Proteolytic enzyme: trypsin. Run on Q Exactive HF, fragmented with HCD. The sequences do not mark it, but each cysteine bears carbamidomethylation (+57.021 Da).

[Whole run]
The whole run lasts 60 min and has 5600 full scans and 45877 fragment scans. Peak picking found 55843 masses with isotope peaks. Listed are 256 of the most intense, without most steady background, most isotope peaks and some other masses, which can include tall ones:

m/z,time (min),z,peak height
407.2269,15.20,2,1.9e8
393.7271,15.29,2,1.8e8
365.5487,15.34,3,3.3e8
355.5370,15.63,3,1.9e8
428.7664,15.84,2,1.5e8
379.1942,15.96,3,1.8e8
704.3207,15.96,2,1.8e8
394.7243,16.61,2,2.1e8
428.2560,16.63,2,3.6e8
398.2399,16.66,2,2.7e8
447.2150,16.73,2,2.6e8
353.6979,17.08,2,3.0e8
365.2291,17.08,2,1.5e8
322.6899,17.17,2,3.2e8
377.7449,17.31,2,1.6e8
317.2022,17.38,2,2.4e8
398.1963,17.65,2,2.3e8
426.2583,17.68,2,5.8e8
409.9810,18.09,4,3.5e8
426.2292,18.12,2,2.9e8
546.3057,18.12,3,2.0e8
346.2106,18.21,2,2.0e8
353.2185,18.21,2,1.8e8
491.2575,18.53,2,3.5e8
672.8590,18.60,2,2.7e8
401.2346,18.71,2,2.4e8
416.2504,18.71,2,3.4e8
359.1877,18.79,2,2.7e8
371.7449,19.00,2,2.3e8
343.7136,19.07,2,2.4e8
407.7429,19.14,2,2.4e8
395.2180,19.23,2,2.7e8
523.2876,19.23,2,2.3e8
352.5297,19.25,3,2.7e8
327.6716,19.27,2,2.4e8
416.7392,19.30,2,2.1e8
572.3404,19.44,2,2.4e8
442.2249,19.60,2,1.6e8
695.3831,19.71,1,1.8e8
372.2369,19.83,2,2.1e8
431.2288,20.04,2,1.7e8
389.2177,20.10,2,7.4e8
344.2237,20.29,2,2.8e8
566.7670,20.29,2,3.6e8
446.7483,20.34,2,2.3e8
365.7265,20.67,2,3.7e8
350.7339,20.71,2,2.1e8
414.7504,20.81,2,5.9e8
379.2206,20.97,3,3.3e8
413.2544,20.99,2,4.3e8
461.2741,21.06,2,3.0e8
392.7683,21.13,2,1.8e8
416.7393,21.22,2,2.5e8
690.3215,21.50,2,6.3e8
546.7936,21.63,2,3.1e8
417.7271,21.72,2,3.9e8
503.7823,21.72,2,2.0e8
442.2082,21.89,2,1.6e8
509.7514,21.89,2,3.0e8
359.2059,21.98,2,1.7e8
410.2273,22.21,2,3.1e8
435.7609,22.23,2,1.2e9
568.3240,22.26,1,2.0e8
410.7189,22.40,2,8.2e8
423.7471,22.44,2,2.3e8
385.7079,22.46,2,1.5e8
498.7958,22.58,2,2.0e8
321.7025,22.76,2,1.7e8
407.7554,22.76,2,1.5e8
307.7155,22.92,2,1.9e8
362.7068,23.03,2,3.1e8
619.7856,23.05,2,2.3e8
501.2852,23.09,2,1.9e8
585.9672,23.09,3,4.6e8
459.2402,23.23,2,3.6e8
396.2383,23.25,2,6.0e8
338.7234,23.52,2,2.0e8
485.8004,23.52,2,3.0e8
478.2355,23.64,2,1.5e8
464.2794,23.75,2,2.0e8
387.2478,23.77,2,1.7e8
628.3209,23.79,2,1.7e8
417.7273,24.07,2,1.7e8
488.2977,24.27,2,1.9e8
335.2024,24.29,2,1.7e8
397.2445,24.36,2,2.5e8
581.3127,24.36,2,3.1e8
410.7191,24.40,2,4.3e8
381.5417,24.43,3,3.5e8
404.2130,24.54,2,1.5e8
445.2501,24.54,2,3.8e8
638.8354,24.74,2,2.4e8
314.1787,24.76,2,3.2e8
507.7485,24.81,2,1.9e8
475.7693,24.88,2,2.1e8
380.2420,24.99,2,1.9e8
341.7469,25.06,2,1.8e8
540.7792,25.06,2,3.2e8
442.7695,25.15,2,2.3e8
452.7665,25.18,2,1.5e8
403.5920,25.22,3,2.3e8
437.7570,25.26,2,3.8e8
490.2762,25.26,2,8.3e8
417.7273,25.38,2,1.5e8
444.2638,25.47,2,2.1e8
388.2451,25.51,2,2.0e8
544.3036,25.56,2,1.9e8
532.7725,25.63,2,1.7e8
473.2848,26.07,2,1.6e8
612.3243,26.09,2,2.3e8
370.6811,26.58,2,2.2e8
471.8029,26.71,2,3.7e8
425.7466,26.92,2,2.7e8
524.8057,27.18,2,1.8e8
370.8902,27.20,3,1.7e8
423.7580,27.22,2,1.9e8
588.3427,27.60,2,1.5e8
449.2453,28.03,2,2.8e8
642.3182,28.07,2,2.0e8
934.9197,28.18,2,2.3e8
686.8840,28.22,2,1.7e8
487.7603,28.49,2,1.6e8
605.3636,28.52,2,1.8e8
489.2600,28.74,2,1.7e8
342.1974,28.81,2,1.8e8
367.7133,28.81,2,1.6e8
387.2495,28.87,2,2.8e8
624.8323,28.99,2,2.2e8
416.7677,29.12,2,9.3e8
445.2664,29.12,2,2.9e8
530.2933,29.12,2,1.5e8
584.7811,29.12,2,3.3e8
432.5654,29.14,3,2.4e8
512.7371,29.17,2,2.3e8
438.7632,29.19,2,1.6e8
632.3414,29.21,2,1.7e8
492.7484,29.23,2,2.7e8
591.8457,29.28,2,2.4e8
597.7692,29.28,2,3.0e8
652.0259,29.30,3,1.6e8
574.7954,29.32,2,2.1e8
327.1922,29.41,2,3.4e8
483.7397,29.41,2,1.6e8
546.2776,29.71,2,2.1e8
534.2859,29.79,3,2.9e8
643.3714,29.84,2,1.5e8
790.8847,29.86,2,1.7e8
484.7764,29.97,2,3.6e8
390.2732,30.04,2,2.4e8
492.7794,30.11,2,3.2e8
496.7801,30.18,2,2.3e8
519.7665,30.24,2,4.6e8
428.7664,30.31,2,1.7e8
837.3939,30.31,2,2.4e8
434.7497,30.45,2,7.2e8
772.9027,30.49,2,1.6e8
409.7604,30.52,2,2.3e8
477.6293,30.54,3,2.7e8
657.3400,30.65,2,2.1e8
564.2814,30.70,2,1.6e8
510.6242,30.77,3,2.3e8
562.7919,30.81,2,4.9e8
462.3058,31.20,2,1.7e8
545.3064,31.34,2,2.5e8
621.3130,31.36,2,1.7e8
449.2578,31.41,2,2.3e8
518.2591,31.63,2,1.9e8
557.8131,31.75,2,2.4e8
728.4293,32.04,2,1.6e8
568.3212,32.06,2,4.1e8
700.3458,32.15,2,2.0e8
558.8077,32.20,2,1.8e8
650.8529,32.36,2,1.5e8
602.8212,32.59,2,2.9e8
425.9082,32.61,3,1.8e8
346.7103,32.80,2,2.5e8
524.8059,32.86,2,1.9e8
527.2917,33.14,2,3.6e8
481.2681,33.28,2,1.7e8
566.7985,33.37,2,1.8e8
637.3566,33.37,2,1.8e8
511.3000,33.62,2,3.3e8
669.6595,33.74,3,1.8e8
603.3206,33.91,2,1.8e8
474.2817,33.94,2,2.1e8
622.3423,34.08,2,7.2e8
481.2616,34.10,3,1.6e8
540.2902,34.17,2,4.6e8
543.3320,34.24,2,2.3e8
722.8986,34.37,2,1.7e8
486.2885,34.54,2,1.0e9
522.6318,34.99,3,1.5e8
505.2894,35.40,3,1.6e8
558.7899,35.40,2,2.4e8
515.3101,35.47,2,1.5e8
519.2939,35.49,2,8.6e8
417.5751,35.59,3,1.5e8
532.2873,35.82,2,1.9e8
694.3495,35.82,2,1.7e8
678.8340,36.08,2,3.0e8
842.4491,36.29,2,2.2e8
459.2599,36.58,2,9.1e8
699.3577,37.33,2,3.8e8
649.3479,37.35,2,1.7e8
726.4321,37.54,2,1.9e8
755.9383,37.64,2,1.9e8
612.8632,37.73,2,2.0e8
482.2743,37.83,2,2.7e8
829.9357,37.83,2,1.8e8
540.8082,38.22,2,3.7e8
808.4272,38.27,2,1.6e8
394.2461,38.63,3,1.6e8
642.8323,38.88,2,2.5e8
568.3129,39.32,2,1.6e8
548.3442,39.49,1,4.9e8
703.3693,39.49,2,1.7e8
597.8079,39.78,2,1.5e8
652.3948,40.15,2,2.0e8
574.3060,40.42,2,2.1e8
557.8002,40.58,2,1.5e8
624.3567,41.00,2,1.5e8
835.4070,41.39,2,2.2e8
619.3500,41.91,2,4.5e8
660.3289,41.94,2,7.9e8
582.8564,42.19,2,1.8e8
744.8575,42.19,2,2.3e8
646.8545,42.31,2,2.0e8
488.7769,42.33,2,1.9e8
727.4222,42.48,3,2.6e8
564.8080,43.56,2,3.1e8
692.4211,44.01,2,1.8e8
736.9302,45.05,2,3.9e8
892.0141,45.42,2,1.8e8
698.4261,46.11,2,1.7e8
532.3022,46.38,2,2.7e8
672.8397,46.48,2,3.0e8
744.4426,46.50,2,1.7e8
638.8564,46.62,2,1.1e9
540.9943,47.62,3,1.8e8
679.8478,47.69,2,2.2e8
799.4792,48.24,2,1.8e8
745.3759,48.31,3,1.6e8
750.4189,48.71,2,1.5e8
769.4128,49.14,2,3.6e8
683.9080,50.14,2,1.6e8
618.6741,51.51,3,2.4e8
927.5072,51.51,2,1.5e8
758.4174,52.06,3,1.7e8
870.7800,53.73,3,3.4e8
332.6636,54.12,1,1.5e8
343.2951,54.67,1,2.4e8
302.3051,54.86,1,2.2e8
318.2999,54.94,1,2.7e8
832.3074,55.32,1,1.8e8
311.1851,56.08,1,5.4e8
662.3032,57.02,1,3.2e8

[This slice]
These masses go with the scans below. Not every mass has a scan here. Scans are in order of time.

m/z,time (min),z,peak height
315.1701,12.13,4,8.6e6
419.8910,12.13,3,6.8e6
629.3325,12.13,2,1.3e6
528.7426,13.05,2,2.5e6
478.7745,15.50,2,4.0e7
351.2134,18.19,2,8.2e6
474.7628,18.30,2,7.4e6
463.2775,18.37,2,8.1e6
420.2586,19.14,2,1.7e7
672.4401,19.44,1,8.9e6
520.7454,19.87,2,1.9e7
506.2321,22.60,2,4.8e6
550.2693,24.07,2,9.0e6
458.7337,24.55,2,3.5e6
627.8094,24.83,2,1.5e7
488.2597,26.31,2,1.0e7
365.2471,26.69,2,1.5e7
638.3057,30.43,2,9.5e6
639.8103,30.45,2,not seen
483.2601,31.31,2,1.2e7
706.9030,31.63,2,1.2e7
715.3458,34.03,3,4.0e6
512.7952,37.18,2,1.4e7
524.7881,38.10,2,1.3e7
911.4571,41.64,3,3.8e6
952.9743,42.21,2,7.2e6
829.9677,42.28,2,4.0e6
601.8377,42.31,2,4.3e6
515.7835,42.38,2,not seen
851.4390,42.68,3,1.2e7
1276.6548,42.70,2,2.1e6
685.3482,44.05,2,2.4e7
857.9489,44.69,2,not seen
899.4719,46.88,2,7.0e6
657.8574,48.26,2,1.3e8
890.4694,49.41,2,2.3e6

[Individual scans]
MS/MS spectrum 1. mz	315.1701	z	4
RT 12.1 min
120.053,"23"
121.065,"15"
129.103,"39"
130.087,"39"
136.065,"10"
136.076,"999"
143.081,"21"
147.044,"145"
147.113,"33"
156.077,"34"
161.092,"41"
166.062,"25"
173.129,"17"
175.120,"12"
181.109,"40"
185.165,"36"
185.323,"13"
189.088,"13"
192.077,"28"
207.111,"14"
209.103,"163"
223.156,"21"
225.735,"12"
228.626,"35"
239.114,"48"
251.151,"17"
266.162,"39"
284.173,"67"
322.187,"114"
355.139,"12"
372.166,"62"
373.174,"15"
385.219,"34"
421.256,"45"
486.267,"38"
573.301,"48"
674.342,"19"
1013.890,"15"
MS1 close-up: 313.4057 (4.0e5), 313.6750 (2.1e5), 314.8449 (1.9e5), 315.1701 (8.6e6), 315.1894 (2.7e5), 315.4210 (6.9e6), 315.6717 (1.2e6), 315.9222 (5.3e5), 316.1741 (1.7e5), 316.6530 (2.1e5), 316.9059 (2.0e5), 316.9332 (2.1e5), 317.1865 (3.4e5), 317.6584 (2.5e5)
Assigned peaks: 147.11 y1 +K, 284.17 y2 +H, 385.22 y3 +T, 486.27 y4 +T, 573.30 y5 +S, 674.34 y6 +T, 372.17 b3 +YAH, 129.10 y1-H2O, 130.09 y1-NH3, 266.16 y2-H2O, 207.11 a2, 161.09 internal TS-CO, 181.11 internal AH-CO, 189.09 internal TS, 209.10 internal AH, 223.16 internal HI-CO, 239.11 internal TH, 251.15 internal HI, 322.19 internal AHI, 421.26 internal AHIV, 136.08 imm. Y
Possible sequences:
#1 YAHIVTSTTHK - 99%

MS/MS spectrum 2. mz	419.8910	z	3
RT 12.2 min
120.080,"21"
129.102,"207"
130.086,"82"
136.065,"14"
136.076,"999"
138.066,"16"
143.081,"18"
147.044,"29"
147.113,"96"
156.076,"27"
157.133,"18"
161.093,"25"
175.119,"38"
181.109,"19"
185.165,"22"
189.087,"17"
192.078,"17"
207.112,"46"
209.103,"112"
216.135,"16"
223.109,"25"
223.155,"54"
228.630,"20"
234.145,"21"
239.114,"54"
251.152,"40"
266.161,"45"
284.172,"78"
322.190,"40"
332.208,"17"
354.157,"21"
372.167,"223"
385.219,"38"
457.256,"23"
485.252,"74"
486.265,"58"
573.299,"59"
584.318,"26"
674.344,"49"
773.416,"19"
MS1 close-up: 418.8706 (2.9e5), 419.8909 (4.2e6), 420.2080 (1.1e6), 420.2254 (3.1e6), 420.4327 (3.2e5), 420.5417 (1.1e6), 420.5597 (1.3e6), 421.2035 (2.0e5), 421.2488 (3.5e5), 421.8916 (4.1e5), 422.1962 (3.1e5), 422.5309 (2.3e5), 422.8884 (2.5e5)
The same neutral mass as scan 1, at another charge and at about the same time. Recurring here: that scan's b3, y1, y2, y3, y4, y5 and y6.
Assigned peaks: 147.11 y1 +K, 284.17 y2 +H, 385.22 y3 +T, 486.27 y4 +T, 573.30 y5 +S, 674.34 y6 +T, 773.42 y7 +V, 372.17 b3 +YAH, 485.25 b4 +I, 584.32 b5 +V, 129.10 y1-H2O, 130.09 y1-NH3, 266.16 y2-H2O, 354.16 b3-H2O, 207.11 a2, 457.26 a4, 161.09 internal TS-CO, 181.11 internal AH-CO, 189.09 internal TS, 209.10 internal AH, 223.16 internal HI-CO, 239.11 internal TH, 251.15 internal HI, 136.08 imm. Y
Possible sequences:
#1 YAHIVTSTTHK - 99%

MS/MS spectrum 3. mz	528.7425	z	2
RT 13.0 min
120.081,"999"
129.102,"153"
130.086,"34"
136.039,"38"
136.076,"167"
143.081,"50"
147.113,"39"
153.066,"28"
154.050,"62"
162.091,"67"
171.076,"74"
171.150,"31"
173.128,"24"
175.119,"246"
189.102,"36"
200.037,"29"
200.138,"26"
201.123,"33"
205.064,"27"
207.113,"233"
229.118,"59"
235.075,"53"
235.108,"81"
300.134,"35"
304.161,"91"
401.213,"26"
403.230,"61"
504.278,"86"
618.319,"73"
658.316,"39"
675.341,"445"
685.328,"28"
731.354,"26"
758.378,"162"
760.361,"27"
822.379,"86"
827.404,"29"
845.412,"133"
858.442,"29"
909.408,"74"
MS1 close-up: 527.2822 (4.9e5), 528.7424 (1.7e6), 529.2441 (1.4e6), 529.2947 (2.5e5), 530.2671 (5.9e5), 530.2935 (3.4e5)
Assigned peaks: 175.12 y1 +R, 304.16 y2 +E, 403.23 y3 +V, 504.28 y4 +T, 618.32 y5 +N, 675.34 y6 +G, 822.38 y7 +M[Oxidation], 909.41 y8 +S, 235.11 b2 +FS, 658.32 y6-NH3, 758.38 y7-CH4SO, 845.41 y8-CH4SO, 207.11 a2, 173.13 internal TV-CO, 201.12 internal TV, 205.06 internal M[Oxidation]G, 229.12 internal VE, 235.08 internal SM[Oxidation], 120.08 imm. F
Possible sequences:
#1 FSM[Oxidation]GNTVER - 99%

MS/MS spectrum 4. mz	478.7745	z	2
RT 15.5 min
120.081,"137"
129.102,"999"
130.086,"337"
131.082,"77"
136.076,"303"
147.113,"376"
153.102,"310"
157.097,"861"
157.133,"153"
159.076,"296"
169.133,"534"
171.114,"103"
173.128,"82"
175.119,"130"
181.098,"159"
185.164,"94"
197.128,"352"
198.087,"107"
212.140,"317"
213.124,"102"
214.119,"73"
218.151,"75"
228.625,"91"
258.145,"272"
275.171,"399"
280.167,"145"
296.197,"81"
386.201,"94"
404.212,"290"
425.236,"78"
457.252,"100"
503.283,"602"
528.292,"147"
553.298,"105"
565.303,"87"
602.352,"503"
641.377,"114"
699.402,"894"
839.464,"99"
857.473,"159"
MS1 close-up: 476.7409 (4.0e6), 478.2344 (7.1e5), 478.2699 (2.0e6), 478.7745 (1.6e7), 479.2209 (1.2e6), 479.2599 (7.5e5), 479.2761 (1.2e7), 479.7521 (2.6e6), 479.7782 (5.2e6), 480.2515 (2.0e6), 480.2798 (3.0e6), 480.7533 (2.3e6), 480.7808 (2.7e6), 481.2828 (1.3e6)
Assigned peaks: 147.11 y1 +K, 218.15 y2 +A, 275.17 y3 +G, 404.21 y4 +E, 503.28 y5 +V, 602.35 y6 +V, 699.40 y7 +P, 857.47 y9 +GT, 157.10 b2 +VG, 258.15 b3 +T, 130.09 y1-NH3, 386.20 y4-H2O, 839.46 y9-H2O, 129.10 a2, 131.08 internal GT-CO, 159.08 internal GT, 169.13 internal PV-CO, 197.13 internal PV, 296.20 internal PVV, 425.24 internal PVVE, 553.30 internal PVVEGA
Possible sequences:
#1 VGTPVVEGAK - 99%

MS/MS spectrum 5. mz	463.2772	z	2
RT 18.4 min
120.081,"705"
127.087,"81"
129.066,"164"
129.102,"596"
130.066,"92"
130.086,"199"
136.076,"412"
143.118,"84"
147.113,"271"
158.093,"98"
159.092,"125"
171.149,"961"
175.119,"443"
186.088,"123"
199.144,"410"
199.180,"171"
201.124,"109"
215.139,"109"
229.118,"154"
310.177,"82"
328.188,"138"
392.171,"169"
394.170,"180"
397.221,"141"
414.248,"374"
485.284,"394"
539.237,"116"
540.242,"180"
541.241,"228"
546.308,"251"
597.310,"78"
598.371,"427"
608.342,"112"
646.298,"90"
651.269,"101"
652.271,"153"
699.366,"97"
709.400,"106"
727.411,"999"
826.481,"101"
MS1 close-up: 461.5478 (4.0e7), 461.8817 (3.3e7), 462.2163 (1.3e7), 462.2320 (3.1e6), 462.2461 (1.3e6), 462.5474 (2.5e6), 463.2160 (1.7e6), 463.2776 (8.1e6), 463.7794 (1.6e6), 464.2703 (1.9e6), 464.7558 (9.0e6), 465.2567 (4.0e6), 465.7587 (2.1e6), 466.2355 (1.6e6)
Assigned peaks: 175.12 y1 +R, 414.25 y4 +PAA, 485.28 y5 +A, 598.37 y6 +I, 727.41 y7 +E, 826.48 y8 +V, 199.14 b2 +VV, 328.19 b3 +E, 158.09 y1-NH3, 397.22 y4-NH3, 709.40 y7-H2O, 310.18 b3-H2O, 171.15 a2, 201.12 internal VE-CO, 229.12 internal VE
Possible sequences:
#1 VVEIAPAAR - 99%

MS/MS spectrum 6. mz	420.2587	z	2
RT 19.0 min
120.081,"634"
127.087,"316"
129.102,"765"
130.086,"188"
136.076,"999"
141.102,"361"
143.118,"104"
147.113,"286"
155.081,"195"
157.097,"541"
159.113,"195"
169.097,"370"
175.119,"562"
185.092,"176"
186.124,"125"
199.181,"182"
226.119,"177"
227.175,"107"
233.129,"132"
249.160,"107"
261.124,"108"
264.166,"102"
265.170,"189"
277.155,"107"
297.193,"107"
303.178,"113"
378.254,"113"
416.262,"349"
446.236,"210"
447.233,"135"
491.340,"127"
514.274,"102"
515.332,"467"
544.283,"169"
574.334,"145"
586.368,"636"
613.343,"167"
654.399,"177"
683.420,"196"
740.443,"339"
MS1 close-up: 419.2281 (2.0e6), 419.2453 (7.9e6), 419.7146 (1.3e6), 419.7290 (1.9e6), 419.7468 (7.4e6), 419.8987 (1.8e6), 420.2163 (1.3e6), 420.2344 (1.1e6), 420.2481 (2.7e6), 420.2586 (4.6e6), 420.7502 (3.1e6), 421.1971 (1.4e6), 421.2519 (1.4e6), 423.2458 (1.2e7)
Assigned peaks: 175.12 y1 +R, 303.18 y2 +Q, 416.26 y3 +L, 515.33 y4 +V, 586.37 y5 +A, 683.42 y6 +P, 740.44 y7 +G, 157.10 b2 +VG, 129.10 a2, 226.12 internal GPA
Possible sequences:
#1 VGPAVLQR - 99%

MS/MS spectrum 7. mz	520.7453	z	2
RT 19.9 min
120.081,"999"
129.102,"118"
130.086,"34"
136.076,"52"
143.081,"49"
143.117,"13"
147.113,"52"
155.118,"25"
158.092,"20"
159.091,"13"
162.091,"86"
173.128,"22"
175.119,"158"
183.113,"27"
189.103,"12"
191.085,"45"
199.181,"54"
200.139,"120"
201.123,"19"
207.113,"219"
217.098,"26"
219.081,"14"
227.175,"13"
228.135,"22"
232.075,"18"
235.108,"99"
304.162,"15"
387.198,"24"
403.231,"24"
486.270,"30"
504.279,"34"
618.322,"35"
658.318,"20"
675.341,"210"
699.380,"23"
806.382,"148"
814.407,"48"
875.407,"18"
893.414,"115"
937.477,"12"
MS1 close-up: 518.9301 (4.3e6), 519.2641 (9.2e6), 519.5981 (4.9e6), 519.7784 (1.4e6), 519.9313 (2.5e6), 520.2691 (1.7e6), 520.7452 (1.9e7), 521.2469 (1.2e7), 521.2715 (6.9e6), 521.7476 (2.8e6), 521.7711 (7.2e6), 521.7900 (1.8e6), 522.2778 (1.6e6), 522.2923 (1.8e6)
Relative to scan 3, the neutral mass is about 15.99 Da lighter. Shared peaks include scan 3's b2, y1, y2, y3, y4, y5 and y6. Shifted by that mass: that scan's y7 to 806.38, y8 to 893.41.
Assigned peaks: 175.12 y1 +R, 304.16 y2 +E, 403.23 y3 +V, 504.28 y4 +T, 618.32 y5 +N, 675.34 y6 +G, 806.38 y7 +M, 893.41 y8 +S, 235.11 b2 +FS, 158.09 y1-NH3, 486.27 y4-H2O, 658.32 y6-NH3, 875.41 y8-H2O, 217.10 b2-H2O, 207.11 a2, 173.13 internal TV-CO, 183.11 internal TV-H2O, 191.09 internal SM-CO, 201.12 internal TV, 219.08 internal SM, 120.08 imm. F
Possible sequences:
#1 FSMGNTVER - 99%

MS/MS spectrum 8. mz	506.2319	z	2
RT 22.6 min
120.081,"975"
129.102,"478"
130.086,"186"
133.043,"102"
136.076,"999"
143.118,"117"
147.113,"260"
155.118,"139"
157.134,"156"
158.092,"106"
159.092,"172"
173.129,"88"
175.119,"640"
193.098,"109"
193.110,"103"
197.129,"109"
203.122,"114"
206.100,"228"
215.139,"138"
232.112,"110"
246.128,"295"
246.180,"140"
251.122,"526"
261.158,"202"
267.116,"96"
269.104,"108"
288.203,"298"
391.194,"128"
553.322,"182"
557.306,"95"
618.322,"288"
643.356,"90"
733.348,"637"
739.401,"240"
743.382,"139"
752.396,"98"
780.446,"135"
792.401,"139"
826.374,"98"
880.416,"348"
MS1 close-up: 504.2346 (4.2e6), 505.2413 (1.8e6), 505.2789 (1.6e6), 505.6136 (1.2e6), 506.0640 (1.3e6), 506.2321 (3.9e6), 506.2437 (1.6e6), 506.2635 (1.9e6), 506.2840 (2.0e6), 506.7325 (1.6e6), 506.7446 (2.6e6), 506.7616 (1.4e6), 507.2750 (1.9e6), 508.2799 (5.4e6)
Assigned peaks: 175.12 y1 +R, 391.19 y3 +SE, 618.32 y5 +NL, 733.35 y6 +D, 880.42 y7 +F, 158.09 y1-NH3, 251.12 a2, 120.08 imm. F
Possible sequences:
#1 MFDNLSER - 99%

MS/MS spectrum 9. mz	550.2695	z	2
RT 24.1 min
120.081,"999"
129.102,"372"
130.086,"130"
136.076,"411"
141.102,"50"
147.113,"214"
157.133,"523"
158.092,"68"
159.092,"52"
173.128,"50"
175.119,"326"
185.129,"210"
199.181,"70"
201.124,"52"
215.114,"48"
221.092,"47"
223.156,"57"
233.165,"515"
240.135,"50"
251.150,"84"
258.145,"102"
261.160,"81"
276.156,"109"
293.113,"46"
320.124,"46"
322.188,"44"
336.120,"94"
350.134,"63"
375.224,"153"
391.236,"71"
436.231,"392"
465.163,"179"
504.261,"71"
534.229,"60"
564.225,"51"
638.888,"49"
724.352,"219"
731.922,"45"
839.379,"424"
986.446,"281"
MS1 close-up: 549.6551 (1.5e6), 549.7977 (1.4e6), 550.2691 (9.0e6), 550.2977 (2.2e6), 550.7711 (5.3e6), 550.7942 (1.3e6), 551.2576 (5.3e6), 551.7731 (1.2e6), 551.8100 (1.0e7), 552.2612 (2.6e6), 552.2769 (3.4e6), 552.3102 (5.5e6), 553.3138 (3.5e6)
Assigned peaks: 147.11 y1 +K, 276.16 y2 +E, 375.22 y3 +V, 724.35 y6 +GYE, 839.38 y7 +D, 986.45 y8 +F, 261.16 b2 +IF, 129.10 y1-H2O, 130.09 y1-NH3, 258.15 y2-H2O, 233.17 a2, 221.09 internal GY, 293.11 internal YE, 320.12 internal FDG, 336.12 internal DGY, 350.13 internal GYE, 465.16 internal DGYE, 120.08 imm. F, 136.08 imm. Y
Possible sequences:
#1 IFDGYEVEK - 99%

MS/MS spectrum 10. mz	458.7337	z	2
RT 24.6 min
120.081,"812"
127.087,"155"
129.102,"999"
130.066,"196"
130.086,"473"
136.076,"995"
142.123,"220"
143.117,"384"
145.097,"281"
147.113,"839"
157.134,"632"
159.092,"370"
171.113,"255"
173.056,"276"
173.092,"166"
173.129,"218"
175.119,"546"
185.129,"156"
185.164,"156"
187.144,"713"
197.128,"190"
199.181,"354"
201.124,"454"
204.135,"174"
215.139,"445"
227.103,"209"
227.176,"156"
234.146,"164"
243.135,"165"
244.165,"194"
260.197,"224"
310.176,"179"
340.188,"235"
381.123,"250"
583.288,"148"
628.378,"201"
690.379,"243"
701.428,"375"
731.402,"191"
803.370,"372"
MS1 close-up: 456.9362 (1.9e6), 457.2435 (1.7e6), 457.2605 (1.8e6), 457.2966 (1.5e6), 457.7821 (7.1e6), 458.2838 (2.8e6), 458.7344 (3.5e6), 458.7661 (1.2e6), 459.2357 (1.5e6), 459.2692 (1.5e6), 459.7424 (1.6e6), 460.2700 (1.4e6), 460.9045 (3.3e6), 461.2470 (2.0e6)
Assigned peaks: nothing assigned
Possible sequences: no reliable match

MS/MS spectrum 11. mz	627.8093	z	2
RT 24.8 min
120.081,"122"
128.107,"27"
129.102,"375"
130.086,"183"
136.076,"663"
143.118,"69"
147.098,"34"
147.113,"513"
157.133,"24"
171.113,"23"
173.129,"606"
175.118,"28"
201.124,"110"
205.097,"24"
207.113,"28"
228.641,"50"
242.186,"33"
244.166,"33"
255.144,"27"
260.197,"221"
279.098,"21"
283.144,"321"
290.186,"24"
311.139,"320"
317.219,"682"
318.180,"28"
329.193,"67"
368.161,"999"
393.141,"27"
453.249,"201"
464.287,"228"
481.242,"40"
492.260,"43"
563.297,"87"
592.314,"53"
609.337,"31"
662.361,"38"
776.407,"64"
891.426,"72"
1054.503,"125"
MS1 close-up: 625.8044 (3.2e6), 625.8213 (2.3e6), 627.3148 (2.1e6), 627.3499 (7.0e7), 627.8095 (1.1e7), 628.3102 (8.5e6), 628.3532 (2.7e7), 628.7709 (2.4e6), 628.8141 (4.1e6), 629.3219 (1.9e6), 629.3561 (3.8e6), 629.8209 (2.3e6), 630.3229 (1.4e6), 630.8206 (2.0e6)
Assigned peaks: 175.12 y1 +R, 329.19 y3 +GP, 492.26 y4 +Y, 563.30 y5 +A, 662.36 y6 +V, 776.41 y7 +N, 891.43 y8 +D, 1054.50 y9 +Y, 201.12 b2 +SI, 255.14 y2-NH3, 173.13 a2, 393.14 internal YDN, 136.08 imm. Y
Possible sequences:
#1 SIYDNVAYGPR - 99%

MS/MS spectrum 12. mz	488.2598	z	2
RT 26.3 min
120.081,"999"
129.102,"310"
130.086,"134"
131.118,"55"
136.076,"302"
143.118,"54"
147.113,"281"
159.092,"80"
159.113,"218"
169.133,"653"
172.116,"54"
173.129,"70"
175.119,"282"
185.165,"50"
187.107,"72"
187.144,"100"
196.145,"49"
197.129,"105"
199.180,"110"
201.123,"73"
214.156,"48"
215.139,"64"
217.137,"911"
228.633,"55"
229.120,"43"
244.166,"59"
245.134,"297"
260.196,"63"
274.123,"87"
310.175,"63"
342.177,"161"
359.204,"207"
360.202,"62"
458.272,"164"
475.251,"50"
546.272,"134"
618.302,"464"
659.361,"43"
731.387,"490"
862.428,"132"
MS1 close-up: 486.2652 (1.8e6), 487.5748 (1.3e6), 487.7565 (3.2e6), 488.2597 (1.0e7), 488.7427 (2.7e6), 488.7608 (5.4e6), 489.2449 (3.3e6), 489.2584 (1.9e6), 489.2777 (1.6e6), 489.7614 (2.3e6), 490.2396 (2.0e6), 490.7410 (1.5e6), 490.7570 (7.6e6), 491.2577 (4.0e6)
Assigned peaks: 175.12 y1 +R, 359.20 y3 +PS, 458.27 y4 +V, 618.30 y5 +C, 731.39 y6 +I, 862.43 y7 +M, 245.13 b2 +IM, 342.18 y3-NH3, 217.14 a2, 169.13 internal VP-CO, 197.13 internal VP, 274.12 internal IC
Possible sequences:
#1 IMICVPSR - 99%

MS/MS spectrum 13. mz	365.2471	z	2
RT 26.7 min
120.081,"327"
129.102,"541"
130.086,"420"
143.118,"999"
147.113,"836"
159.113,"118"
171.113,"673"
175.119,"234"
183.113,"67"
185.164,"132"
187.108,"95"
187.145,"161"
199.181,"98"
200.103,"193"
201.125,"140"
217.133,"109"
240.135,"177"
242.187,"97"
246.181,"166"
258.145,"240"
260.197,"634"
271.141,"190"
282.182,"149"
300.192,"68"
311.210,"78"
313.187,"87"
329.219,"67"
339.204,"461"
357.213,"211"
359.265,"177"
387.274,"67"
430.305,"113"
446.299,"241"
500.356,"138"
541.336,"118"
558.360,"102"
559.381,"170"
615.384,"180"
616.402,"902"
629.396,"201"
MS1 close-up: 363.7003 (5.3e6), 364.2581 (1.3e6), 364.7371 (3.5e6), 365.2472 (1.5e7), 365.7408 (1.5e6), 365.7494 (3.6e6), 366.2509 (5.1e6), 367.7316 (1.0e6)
Assigned peaks: 147.11 y1 +K, 260.20 y2 +L, 359.27 y3 +V, 446.30 y4 +S, 559.38 y5 +I, 616.40 y6 +G, 171.11 b2 +LG, 129.10 y1-H2O, 130.09 y1-NH3, 242.19 y2-H2O, 300.19 y6-NH3^2, 143.12 a2, 159.11 internal SV-CO, 183.11 internal IS-H2O, 187.11 internal SV, 201.13 internal IS, 240.14 internal GIS-H2O, 258.15 internal GIS, 357.21 internal GISV
Possible sequences:
#1 LGISVLK - 90%
#2 LGLSVIK - 5%
The sequence fits with Ile and with Leu.

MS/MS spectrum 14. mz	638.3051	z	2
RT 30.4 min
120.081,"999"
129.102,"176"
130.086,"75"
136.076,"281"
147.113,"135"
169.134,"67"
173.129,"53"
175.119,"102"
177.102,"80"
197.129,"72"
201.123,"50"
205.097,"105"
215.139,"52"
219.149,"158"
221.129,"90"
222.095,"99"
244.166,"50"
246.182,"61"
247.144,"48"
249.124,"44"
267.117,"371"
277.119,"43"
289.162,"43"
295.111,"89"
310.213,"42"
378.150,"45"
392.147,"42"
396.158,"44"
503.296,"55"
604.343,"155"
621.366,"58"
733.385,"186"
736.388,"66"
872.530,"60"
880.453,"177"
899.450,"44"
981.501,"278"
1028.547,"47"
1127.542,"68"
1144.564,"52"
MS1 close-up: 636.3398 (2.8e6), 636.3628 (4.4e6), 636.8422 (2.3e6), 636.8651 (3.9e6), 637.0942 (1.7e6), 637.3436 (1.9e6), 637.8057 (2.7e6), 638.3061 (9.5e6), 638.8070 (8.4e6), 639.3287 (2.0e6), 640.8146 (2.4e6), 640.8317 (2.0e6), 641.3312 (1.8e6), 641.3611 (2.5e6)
Assigned peaks: 175.12 y1 +R, 289.16 y3 +GG, 503.30 y5 +TL, 604.34 y6 +T, 733.39 y7 +E, 880.45 y8 +F, 981.50 y9 +T, 1144.56 y10 +Y, 295.11 b2 +MY, 396.16 b3 +T, 1127.54 y10-NH3, 378.15 b3-H2O, 267.12 a2, 197.13 internal TL-H2O, 215.14 internal TL, 221.13 internal TF-CO, 249.12 internal TF, 277.12 internal FE, 120.08 imm. F, 136.08 imm. Y
Possible sequences:
#1 MYTFETTLGGR - 99%

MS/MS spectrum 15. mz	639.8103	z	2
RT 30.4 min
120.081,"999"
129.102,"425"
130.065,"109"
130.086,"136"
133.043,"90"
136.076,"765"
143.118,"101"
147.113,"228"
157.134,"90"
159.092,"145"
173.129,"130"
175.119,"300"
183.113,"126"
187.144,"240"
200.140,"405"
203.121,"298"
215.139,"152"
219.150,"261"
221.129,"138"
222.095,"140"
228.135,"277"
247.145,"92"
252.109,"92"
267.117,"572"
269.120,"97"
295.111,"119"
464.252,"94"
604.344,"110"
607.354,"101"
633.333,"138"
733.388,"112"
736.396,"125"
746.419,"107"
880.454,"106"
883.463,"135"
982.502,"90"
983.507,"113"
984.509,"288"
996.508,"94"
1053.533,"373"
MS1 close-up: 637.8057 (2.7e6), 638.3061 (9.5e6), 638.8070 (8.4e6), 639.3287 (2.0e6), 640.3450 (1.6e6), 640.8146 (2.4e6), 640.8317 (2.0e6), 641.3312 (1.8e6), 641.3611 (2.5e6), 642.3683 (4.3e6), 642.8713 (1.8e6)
Assigned peaks: 175.12 y1 +R, 604.34 y6, 733.39 y7 +E, 880.45 y8 +F, 295.11 b2 +MY, 267.12 a2, 228.14 internal LGG, 120.08 imm. F, 136.08 imm. Y
Possible sequences:
#1 MYTFETTLGGR picked at isotope +3 - 80%

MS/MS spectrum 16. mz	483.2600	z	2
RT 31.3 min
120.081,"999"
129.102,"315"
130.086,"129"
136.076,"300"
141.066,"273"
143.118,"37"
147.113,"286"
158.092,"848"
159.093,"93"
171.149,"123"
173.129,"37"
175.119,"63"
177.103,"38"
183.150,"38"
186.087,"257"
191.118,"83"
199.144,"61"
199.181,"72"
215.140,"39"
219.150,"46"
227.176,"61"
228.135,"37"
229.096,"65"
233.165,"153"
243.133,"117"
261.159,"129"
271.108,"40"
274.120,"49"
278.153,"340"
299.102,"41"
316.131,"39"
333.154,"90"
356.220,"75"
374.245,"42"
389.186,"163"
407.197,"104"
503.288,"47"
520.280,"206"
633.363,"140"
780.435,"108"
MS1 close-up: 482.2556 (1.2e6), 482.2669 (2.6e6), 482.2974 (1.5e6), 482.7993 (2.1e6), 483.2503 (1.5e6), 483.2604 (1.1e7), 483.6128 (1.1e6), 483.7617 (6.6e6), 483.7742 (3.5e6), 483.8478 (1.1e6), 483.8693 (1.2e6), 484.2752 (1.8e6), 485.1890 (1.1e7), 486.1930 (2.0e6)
Assigned peaks: 147.11 y1 +K, 278.15 y2 +M, 407.20 y3 +E, 520.28 y4 +I, 633.36 y5 +I, 780.44 y6 +F, 186.09 b2 +NA, 333.15 b3 +F, 129.10 y1-H2O, 130.09 y1-NH3, 389.19 y3-H2O, 316.13 b3-NH3, 158.09 a2, 199.18 internal II-CO, 215.14 internal IE-CO, 227.18 internal II, 233.17 internal FI-CO, 243.13 internal IE, 261.16 internal FI, 356.22 internal IIE, 374.25 internal FII, 503.29 internal FIIE, 120.08 imm. F
Possible sequences:
#1 NAFIIEMK - 99%

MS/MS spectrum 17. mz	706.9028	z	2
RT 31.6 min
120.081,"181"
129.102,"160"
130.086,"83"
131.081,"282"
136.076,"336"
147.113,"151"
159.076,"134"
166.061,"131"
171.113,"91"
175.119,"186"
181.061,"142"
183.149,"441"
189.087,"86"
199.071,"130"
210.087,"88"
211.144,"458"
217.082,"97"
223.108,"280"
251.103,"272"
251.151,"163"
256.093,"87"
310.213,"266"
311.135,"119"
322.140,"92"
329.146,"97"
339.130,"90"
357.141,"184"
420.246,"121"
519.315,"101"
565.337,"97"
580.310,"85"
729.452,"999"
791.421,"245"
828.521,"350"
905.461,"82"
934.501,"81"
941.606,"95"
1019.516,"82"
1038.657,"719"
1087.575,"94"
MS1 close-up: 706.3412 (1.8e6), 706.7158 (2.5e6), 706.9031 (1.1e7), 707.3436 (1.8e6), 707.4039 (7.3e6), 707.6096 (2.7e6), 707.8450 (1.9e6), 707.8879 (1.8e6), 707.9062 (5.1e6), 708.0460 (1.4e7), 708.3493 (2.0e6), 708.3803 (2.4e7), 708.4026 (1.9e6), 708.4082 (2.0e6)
Assigned peaks: 147.11 y1 +K, 420.25 y4 +SSV, 519.32 y5 +V, 729.45 y7 +PI, 828.52 y8 +V, 941.61 y9 +I, 1038.66 y10 +P, 217.08 b2 +ES, 129.10 y1-H2O, 130.09 y1-NH3, 199.07 b2-H2O, 256.09 b3-H2O, 357.14 b4-H2O, 189.09 a2, 131.08 internal GT-CO, 159.08 internal GT, 183.15 internal PI-CO, 211.14 internal PI, 310.21 internal PIV
Possible sequences:
#1 ESGTPIVPIVSSVK - 99%

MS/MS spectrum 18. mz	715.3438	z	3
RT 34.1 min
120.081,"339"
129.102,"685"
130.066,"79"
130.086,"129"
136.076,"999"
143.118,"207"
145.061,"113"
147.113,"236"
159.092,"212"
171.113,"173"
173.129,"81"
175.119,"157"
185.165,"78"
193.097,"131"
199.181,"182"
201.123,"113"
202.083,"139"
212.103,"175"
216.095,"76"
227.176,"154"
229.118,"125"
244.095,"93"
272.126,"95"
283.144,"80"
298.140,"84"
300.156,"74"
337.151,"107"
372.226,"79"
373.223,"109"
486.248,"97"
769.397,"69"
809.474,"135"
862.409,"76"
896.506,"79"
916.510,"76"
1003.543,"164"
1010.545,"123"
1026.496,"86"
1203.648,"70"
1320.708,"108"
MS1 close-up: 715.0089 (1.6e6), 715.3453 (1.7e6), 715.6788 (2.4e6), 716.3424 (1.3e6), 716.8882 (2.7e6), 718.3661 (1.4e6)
Assigned peaks: 147.11 y1 +K, 486.25 y4 +HAM, 809.47 y7 +PIL, 896.51 y8 +S, 1010.55 y9 +N, 1320.71 y12 +PNV, 145.06 b2 +SG, 202.08 b3 +G, 129.10 y1-H2O, 130.09 y1-NH3, 136.08 imm. Y, 159.09 imm. W
Possible sequences:
#1 SGGYSGWEPNVNSPILHAMK - 90%

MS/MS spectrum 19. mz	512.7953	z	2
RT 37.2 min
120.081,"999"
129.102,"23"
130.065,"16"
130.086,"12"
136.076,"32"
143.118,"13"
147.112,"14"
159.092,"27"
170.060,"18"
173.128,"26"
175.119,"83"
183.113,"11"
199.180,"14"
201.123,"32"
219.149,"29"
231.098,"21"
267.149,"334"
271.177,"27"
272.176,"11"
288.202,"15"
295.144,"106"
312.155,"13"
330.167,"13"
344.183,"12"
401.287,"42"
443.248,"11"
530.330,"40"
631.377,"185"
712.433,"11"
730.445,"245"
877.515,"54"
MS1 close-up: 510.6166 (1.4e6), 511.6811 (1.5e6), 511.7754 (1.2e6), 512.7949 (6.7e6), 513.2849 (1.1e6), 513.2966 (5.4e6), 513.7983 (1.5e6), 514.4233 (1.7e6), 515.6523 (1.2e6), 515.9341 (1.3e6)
Assigned peaks: 175.12 y1 +R, 288.20 y2 +I, 401.29 y3 +I, 530.33 y4 +E, 631.38 y5 +T, 730.45 y6 +V, 877.52 y7 +F, 295.14 b2 +FF, 271.18 y2-NH3, 712.43 y6-H2O, 267.15 a2, 173.13 internal VT-CO, 183.11 internal VT-H2O, 201.12 internal VT, 231.10 internal TE, 312.16 internal VTE-H2O, 330.17 internal VTE, 344.18 internal TEI, 443.25 internal VTEI, 120.08 imm. F
Possible sequences:
#1 FFVTEIIR - 99%

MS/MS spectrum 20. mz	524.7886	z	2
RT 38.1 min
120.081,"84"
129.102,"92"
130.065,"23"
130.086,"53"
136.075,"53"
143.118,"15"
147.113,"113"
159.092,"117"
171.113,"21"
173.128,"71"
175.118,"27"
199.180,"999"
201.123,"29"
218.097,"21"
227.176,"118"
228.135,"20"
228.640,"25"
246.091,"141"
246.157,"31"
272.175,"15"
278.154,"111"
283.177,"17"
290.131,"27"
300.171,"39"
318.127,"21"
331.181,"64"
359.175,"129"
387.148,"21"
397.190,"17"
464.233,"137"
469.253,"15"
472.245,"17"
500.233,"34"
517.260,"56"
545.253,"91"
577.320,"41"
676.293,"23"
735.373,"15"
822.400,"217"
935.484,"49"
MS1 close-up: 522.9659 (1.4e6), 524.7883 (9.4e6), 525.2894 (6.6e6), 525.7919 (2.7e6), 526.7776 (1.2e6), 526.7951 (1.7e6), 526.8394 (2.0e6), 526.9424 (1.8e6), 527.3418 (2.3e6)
Assigned peaks: 147.11 y1 +K, 278.15 y2 +M, 464.23 y3 +W, 577.32 y4 +L, 822.40 y7 +GGM, 935.48 y8 +I, 227.18 b2 +II, 129.10 y1-H2O, 130.09 y1-NH3, 199.18 a2, 143.12 internal IG-CO, 171.11 internal IG, 228.14 internal IGG, 246.09 internal GGM, 272.18 internal LW-CO, 290.13 internal WM-CO, 300.17 internal LW, 318.13 internal WM, 359.18 internal IGGM, 159.09 imm. W
Possible sequences:
#1 IIGGMLWMK - 99%

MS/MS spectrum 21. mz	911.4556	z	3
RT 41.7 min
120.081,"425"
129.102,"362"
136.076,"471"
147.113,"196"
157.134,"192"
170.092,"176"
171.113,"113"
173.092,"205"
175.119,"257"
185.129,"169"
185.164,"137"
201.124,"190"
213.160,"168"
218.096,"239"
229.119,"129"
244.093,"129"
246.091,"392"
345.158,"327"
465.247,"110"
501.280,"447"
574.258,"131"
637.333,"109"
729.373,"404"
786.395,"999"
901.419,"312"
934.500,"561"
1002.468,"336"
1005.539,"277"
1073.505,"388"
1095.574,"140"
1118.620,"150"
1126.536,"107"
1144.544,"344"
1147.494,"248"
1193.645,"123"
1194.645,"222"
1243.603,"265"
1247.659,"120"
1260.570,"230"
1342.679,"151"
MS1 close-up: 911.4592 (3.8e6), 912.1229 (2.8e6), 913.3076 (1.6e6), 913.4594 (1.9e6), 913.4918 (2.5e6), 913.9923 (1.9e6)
Assigned peaks: 175.12 y1 +R, 501.28 y4 +PQT, 729.37 y6 +PM, 786.40 y7 +G, 901.42 y8 +D, 1002.47 y9 +T, 1073.51 y10 +A, 1144.54 y11 +A, 1243.60 y12 +V, 1342.68 y13 +V, 246.09 b2 +NM, 345.16 b3 +V, 1126.54 y11-H2O, 218.10 a2, 157.13 internal AI-CO, 171.11 internal VA, 173.09 internal AT, 185.13 internal AI, 185.16 internal IV-CO, 201.12 internal VT, 213.16 internal IV, 244.09 internal DGA
Possible sequences:
#1 NMVTGAAQM[Oxidation]DGAIIVVAATDGPMPQTR picked at isotope +1 - 55%

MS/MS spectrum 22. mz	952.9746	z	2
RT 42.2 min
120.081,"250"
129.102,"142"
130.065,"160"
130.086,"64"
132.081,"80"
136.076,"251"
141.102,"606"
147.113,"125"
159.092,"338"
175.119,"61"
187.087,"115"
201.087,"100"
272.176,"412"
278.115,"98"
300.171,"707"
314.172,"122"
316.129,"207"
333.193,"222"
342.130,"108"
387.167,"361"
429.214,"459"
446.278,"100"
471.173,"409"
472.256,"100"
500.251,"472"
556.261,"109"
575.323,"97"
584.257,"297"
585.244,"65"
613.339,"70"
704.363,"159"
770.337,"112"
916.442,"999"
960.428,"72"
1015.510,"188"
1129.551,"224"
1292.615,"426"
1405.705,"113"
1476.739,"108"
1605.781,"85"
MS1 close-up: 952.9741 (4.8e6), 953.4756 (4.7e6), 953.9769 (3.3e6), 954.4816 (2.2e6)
Assigned peaks: 147.11 y1 +K, 333.19 y2 +W, 446.28 y3 +I, 575.32 y4 +E, 704.36 y5 +E, 916.44 y7 +PD, 1015.51 y8 +V, 1129.55 y9 +N, 1292.62 y10 +Y, 1405.71 y11 +I, 1476.74 y12 +A, 1605.78 y13 +E, 300.17 b2 +IW, 429.21 b3 +E, 500.25 b4 +A, 613.34 b5 +I, 129.10 y1-H2O, 130.09 y1-NH3, 272.18 a2, 472.26 a4, 201.09 internal EA, 278.12 internal YN, 314.17 internal EAI, 316.13 internal WE, 342.13 internal PDE, 387.17 internal WEA, 471.17 internal PDEE, 584.26 internal PDEEI, 770.34 internal PDEEIW, 136.08 imm. Y, 159.09 imm. W
Possible sequences:
#1 IWEAIYNVPDEEIWK - 99%

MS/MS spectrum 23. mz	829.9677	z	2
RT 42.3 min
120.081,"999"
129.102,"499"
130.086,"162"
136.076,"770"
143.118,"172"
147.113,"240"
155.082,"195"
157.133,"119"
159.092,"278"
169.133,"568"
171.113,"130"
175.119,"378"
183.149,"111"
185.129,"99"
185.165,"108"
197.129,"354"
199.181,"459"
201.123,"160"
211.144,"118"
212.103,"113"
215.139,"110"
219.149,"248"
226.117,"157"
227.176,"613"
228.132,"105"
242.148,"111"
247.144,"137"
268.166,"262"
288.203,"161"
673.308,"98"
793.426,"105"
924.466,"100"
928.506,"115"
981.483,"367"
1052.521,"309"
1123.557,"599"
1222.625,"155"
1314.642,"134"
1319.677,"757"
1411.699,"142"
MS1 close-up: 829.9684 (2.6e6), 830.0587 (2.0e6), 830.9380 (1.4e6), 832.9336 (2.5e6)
Assigned peaks: 175.12 y1 +R, 288.20 y2 +L, 793.43 y6, 924.47 y7 +M, 981.48 y8 +G, 1052.52 y9 +A, 1123.56 y10 +A, 1222.63 y11 +V, 1319.68 y12 +P, 227.18 b2 +LL, 199.18 a2, 143.12 internal VA-CO, 169.13 internal PV-CO, 171.11 internal VA, 183.15 internal IP-CO, 197.13 internal PV, 211.14 internal IP, 242.15 internal VAA, 268.17 internal PVA, 136.08 imm. Y
Possible sequences:
#1 LLIPVAAGMNEVYLR - 99%

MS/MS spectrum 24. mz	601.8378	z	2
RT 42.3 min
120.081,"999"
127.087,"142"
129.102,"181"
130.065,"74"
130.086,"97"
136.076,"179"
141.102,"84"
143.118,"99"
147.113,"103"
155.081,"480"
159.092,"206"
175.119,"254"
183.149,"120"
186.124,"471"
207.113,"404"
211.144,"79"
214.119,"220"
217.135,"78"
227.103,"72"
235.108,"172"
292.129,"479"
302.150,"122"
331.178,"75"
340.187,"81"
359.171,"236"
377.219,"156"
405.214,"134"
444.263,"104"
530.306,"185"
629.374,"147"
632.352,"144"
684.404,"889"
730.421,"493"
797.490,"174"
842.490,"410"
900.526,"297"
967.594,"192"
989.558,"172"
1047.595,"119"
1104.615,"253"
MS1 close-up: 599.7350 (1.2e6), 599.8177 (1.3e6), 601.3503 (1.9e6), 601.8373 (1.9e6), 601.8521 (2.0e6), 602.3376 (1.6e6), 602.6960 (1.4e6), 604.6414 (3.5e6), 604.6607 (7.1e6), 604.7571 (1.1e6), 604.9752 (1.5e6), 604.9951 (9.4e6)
Assigned peaks: 175.12 y1 +R, 632.35 y5, 842.49 y7 +PI, 989.56 y8 +F, 214.12 b2 +NV, 186.12 a2, 120.08 imm. F, 159.09 imm. W
Possible sequences:
#1 NVFPIWTLGR - 90%
Looks chimeric with: SFGLIPEIIGR/2 at m/z 601.35, with 235.11 b2, 292.13 b3, 405.21 b4, 684.40 y6, 797.49 y7, 967.59 y9

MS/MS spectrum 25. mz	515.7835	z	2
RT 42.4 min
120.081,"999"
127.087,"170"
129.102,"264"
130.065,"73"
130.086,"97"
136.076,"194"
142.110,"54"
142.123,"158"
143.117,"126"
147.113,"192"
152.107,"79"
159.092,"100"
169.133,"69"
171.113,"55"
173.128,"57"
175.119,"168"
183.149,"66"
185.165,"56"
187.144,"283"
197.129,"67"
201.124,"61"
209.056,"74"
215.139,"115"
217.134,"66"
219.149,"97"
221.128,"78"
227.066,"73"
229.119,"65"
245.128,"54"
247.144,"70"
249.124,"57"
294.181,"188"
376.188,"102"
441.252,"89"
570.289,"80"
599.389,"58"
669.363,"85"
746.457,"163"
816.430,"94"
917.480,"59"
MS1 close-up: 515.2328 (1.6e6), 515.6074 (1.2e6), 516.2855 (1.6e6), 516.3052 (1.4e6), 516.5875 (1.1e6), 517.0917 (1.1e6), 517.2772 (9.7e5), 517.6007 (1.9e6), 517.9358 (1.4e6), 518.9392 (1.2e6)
Assigned peaks: 147.11 y1 +K, 294.18 y2 +F, 441.25 y3 +F, 570.29 y4 +E, 669.36 y5 +V, 816.43 y6 +F, 917.48 y7 +T, 215.14 b2 +LT, 129.10 y1-H2O, 130.09 y1-NH3, 197.13 b2-H2O, 187.14 a2, 201.12 internal VE-CO, 219.15 internal FV-CO, 221.13 internal TF-CO, 229.12 internal VE, 247.14 internal FV, 249.12 internal TF, 376.19 internal FVE, 120.08 imm. F
Possible sequences:
#1 LTFVEFFK - 99%

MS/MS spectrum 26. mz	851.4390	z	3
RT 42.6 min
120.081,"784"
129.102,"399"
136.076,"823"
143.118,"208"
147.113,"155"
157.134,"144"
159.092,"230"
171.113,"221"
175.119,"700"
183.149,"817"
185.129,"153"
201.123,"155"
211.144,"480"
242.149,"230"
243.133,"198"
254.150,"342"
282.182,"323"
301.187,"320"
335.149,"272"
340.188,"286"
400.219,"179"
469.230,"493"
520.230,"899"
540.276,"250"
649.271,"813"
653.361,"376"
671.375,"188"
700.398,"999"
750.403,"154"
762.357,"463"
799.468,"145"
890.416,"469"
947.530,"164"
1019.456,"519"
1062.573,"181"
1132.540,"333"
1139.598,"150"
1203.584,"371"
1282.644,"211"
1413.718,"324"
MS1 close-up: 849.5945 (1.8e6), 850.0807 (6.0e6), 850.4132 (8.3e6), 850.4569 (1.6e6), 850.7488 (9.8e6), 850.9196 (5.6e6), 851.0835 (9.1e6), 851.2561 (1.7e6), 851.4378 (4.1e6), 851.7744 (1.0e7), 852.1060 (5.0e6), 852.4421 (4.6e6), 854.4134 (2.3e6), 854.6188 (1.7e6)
Assigned peaks: 175.12 y1 +R, 335.15 y2 +C, 520.23 y4 +GQ, 649.27 y5 +E, 762.36 y6 +L, 890.42 y7 +Q, 1019.46 y8 +E, 1132.54 y9 +L, 1203.58 y10 +A, 1413.72 y12 +PI, 400.22 b4, 671.38 b7 +GTL, 1139.60 b11, 254.15 b3-H2O, 540.28 b6-H2O, 653.36 b7-H2O, 157.13 internal IA-CO, 183.15 internal LP-CO, 185.13 internal IA, 201.12 internal SL, 211.14 internal LP, 242.15 internal LQ, 243.13 internal LE, 282.18 internal PIA, 340.19 internal PLE, 469.23 internal PLEE
Possible sequences:
#1 ASLQGTLPLEEPIALEQLEGQCR - 99%

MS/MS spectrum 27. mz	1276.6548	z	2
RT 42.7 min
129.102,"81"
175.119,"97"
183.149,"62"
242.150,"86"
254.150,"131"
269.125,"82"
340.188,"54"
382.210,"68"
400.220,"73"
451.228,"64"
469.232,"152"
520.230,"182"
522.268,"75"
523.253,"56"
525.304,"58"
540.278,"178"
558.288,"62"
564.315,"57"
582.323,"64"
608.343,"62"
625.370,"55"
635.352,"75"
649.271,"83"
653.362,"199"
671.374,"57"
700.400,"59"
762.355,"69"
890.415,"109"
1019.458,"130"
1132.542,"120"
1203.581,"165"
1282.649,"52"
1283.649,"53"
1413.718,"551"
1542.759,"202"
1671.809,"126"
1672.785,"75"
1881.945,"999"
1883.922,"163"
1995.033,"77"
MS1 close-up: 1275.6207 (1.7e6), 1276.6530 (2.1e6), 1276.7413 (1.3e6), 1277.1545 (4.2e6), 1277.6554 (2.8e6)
Same neutral mass as scan 26, at another charge and at about the same time. Recurring here: that scan's y4, y5, y6, y7, y8, y9, y10 and y12.
Assigned peaks: 175.12 y1 +R, 520.23 y4 +GQC, 649.27 y5 +E, 762.36 y6 +L, 890.42 y7 +Q, 1019.46 y8 +E, 1132.54 y9 +L, 1203.58 y10 +A, 1413.72 y12 +PI, 1542.76 y13 +E, 1671.81 y14 +E, 1881.95 y16 +PL, 1995.03 y17 +L, 400.22 b4, 558.29 b6 +GT, 671.37 b7 +L, 254.15 b3-H2O, 382.21 b4-H2O, 540.28 b6-H2O, 653.36 b7-H2O, 242.15 internal LQ, 340.19 internal PLE, 469.23 internal PLEE
Possible sequences:
#1 ASLQGTLPLEEPIALEQLEGQCR - 99%

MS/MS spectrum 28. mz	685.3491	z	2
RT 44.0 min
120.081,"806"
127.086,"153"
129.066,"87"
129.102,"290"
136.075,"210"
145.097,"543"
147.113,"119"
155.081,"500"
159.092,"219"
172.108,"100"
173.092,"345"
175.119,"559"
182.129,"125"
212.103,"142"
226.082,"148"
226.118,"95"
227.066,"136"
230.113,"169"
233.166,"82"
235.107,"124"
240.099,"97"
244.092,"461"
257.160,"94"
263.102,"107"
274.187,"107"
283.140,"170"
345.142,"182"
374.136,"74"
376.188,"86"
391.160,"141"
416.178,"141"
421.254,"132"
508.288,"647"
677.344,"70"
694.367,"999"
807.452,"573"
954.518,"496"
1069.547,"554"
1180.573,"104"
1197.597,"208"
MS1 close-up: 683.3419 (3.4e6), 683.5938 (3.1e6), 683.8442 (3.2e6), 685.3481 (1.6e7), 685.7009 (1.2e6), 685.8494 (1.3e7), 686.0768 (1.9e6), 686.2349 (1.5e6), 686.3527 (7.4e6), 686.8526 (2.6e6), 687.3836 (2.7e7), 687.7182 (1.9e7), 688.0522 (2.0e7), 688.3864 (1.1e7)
Assigned peaks: 175.12 y1 +R, 274.19 y2 +V, 421.25 y3 +F, 508.29 y4 +S, 694.37 y5 +W, 807.45 y6 +L, 954.52 y7 +F, 1069.55 y8 +D, 1197.60 y9 +Q, 173.09 b2 +AT, 416.18 b4 +QD, 257.16 y2-NH3, 677.34 y5-NH3, 1180.57 y9-NH3, 155.08 b2-H2O, 283.14 b3-H2O, 145.10 a2, 212.10 internal TQ-H2O, 230.11 internal TQ, 235.11 internal SF, 244.09 internal QD, 263.10 internal DF, 345.14 internal TQD, 376.19 internal DFL, 391.16 internal QDF, 120.08 imm. F, 159.09 imm. W
Possible sequences:
#1 ATQDFLWSFVR - 75%

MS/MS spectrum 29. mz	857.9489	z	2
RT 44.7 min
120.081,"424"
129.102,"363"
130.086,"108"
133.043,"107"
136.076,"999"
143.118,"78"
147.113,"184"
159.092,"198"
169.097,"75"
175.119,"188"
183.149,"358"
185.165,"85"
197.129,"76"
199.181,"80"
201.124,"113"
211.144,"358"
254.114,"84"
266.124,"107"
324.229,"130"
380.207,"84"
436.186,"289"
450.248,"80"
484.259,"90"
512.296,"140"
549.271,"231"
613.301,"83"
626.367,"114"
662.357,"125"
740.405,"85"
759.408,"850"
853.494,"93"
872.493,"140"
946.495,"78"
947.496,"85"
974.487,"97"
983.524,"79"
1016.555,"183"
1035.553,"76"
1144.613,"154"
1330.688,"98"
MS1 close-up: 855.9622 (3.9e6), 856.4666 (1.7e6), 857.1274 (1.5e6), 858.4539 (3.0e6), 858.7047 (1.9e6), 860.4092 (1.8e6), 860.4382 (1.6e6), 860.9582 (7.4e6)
Assigned peaks: 175.12 y1 +R, 512.30 y4 +HSL, 740.41 y6 +LD, 853.49 y7 +I, 1016.56 y8 +Y, 1144.61 y9 +Q, 1330.69 y10 +W, 254.11 b3-H2O, 484.26 internal SPLW, 136.08 imm. Y, 159.09 imm. W
Possible sequences:
#1 SSPLWQYILDHSLR - 98%

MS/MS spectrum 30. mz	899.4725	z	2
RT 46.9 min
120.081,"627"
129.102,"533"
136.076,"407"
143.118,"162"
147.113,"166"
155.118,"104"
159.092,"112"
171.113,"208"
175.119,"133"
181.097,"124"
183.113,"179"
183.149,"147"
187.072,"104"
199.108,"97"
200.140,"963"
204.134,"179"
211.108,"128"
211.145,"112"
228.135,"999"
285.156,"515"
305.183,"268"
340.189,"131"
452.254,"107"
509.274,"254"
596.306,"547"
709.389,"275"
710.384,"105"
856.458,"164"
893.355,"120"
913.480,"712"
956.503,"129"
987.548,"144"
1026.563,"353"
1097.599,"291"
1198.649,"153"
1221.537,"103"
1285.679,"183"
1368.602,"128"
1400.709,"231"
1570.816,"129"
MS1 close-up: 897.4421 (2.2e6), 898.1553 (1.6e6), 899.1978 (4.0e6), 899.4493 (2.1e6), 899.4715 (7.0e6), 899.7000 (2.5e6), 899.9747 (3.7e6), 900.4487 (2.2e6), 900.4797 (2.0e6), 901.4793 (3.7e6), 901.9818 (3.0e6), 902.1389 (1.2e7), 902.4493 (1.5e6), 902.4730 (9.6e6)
Assigned peaks: 147.11 y1 +K, 204.13 y2 +G, 305.18 y3 +T, 452.25 y4 +F, 509.27 y5 +G, 596.31 y6 +S, 709.39 y7 +I, 856.46 y8 +F, 913.48 y9 +G, 1026.56 y10 +L, 1097.60 y11 +A, 1198.65 y12 +T, 1285.68 y13 +S, 1400.71 y14 +D, 1570.82 y16 +GI, 228.14 b2 +NL, 285.16 b3 +G, 129.10 y1-H2O, 211.11 b2-NH3, 200.14 a2, 143.12 internal LG-CO, 171.11 internal LG, 120.08 imm. F
Possible sequences:
#1 NLGIDSTALGFISGFTGK - 50%
#2 NLGLDSTALGFISGFTGK - 50%
The sequence fits with Ile and with Leu.

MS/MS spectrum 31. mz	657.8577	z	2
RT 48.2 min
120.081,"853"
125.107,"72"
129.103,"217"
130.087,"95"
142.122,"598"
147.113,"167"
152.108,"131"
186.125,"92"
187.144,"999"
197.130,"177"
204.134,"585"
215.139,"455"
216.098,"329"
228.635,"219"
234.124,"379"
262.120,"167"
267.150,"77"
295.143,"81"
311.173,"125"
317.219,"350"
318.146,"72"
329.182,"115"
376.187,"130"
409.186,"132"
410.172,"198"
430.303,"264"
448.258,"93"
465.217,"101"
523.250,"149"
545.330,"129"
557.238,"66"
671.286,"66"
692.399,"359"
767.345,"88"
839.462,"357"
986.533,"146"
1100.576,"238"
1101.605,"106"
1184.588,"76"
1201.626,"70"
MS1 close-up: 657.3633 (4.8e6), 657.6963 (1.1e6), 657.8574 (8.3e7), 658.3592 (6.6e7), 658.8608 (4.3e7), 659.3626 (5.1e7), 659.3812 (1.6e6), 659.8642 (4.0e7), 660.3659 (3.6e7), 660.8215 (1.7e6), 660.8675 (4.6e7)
Assigned peaks: 147.11 y1 +K, 204.13 y2 +G, 317.22 y3 +L, 430.30 y4 +L, 545.33 y5 +D, 692.40 y6 +F, 839.46 y7 +F, 986.53 y8 +F, 1100.58 y9 +N, 1201.63 y10 +T, 215.14 b2 +IT, 329.18 b3 +N, 129.10 y1-H2O, 130.09 y1-NH3, 186.13 y2-H2O, 197.13 b2-H2O, 311.17 b3-H2O, 187.14 a2, 216.10 internal TN, 234.12 internal NF-CO, 262.12 internal NF, 267.15 internal FF-CO, 295.14 internal FF, 376.19 internal FDL, 409.19 internal NFF, 410.17 internal FFD, 557.24 internal FFFD, 120.08 imm. F
Possible sequences:
#1 ITNFFFDLLGK - 99%

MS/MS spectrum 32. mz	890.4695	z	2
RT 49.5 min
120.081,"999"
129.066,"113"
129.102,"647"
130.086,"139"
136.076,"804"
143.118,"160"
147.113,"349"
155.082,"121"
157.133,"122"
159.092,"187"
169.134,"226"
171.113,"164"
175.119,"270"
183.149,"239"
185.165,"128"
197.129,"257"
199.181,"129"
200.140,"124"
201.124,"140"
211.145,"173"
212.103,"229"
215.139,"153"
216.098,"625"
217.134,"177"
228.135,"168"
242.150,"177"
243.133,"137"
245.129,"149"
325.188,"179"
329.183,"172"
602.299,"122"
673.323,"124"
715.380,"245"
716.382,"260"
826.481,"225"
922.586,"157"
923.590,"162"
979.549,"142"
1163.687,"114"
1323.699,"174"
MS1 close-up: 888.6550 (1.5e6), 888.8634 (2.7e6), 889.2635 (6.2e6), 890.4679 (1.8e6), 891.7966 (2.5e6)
Assigned peaks: 147.11 y1 +K, 979.55 y8, 1323.70 y11 +CAI, 216.10 b2 +TN, 329.18 b3 +I, 129.10 y1-H2O, 130.09 y1-NH3, 136.08 imm. Y
Possible sequences:
#1 TNIQCAIEYLTNVLK - 90%

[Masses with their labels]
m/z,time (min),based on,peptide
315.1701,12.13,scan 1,YAHIVTSTTHK
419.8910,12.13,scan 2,YAHIVTSTTHK
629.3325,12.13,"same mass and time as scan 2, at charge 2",YAHIVTSTTHK
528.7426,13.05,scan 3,FSM[Oxidation]GNTVER
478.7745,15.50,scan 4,VGTPVVEGAK
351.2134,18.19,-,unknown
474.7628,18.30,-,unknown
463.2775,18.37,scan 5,VVEIAPAAR
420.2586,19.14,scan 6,VGPAVLQR
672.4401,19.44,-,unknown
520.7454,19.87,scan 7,FSMGNTVER
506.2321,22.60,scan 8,MFDNLSER
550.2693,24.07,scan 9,IFDGYEVEK
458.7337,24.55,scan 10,unknown
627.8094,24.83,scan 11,SIYDNVAYGPR
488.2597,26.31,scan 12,IMICVPSR
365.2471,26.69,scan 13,LGISVLK
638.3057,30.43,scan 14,MYTFETTLGGR
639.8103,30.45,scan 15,MYTFETTLGGR picked at isotope +3 (uncertain)
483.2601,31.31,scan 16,NAFIIEMK
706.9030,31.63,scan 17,ESGTPIVPIVSSVK
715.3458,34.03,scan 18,SGGYSGWEPNVNSPILHAMK
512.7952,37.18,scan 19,FFVTEIIR
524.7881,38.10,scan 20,IIGGMLWMK
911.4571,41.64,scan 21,NMVTGAAQM[Oxidation]DGAIIVVAATDGPMPQTR picked at isotope +1 (uncertain)
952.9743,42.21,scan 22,IWEAIYNVPDEEIWK
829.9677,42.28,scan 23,LLIPVAAGMNEVYLR
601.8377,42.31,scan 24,NVFPIWTLGR
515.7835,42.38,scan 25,LTFVEFFK
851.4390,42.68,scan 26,ASLQGTLPLEEPIALEQLEGQCR
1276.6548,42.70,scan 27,ASLQGTLPLEEPIALEQLEGQCR
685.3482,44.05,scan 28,ATQDFLWSFVR (uncertain)
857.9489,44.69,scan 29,SSPLWQYILDHSLR
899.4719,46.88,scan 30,NLGIDSTALGFISGFTGK (I or L uncertain)
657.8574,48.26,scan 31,ITNFFFDLLGK
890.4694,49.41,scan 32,TNIQCAIEYLTNVLK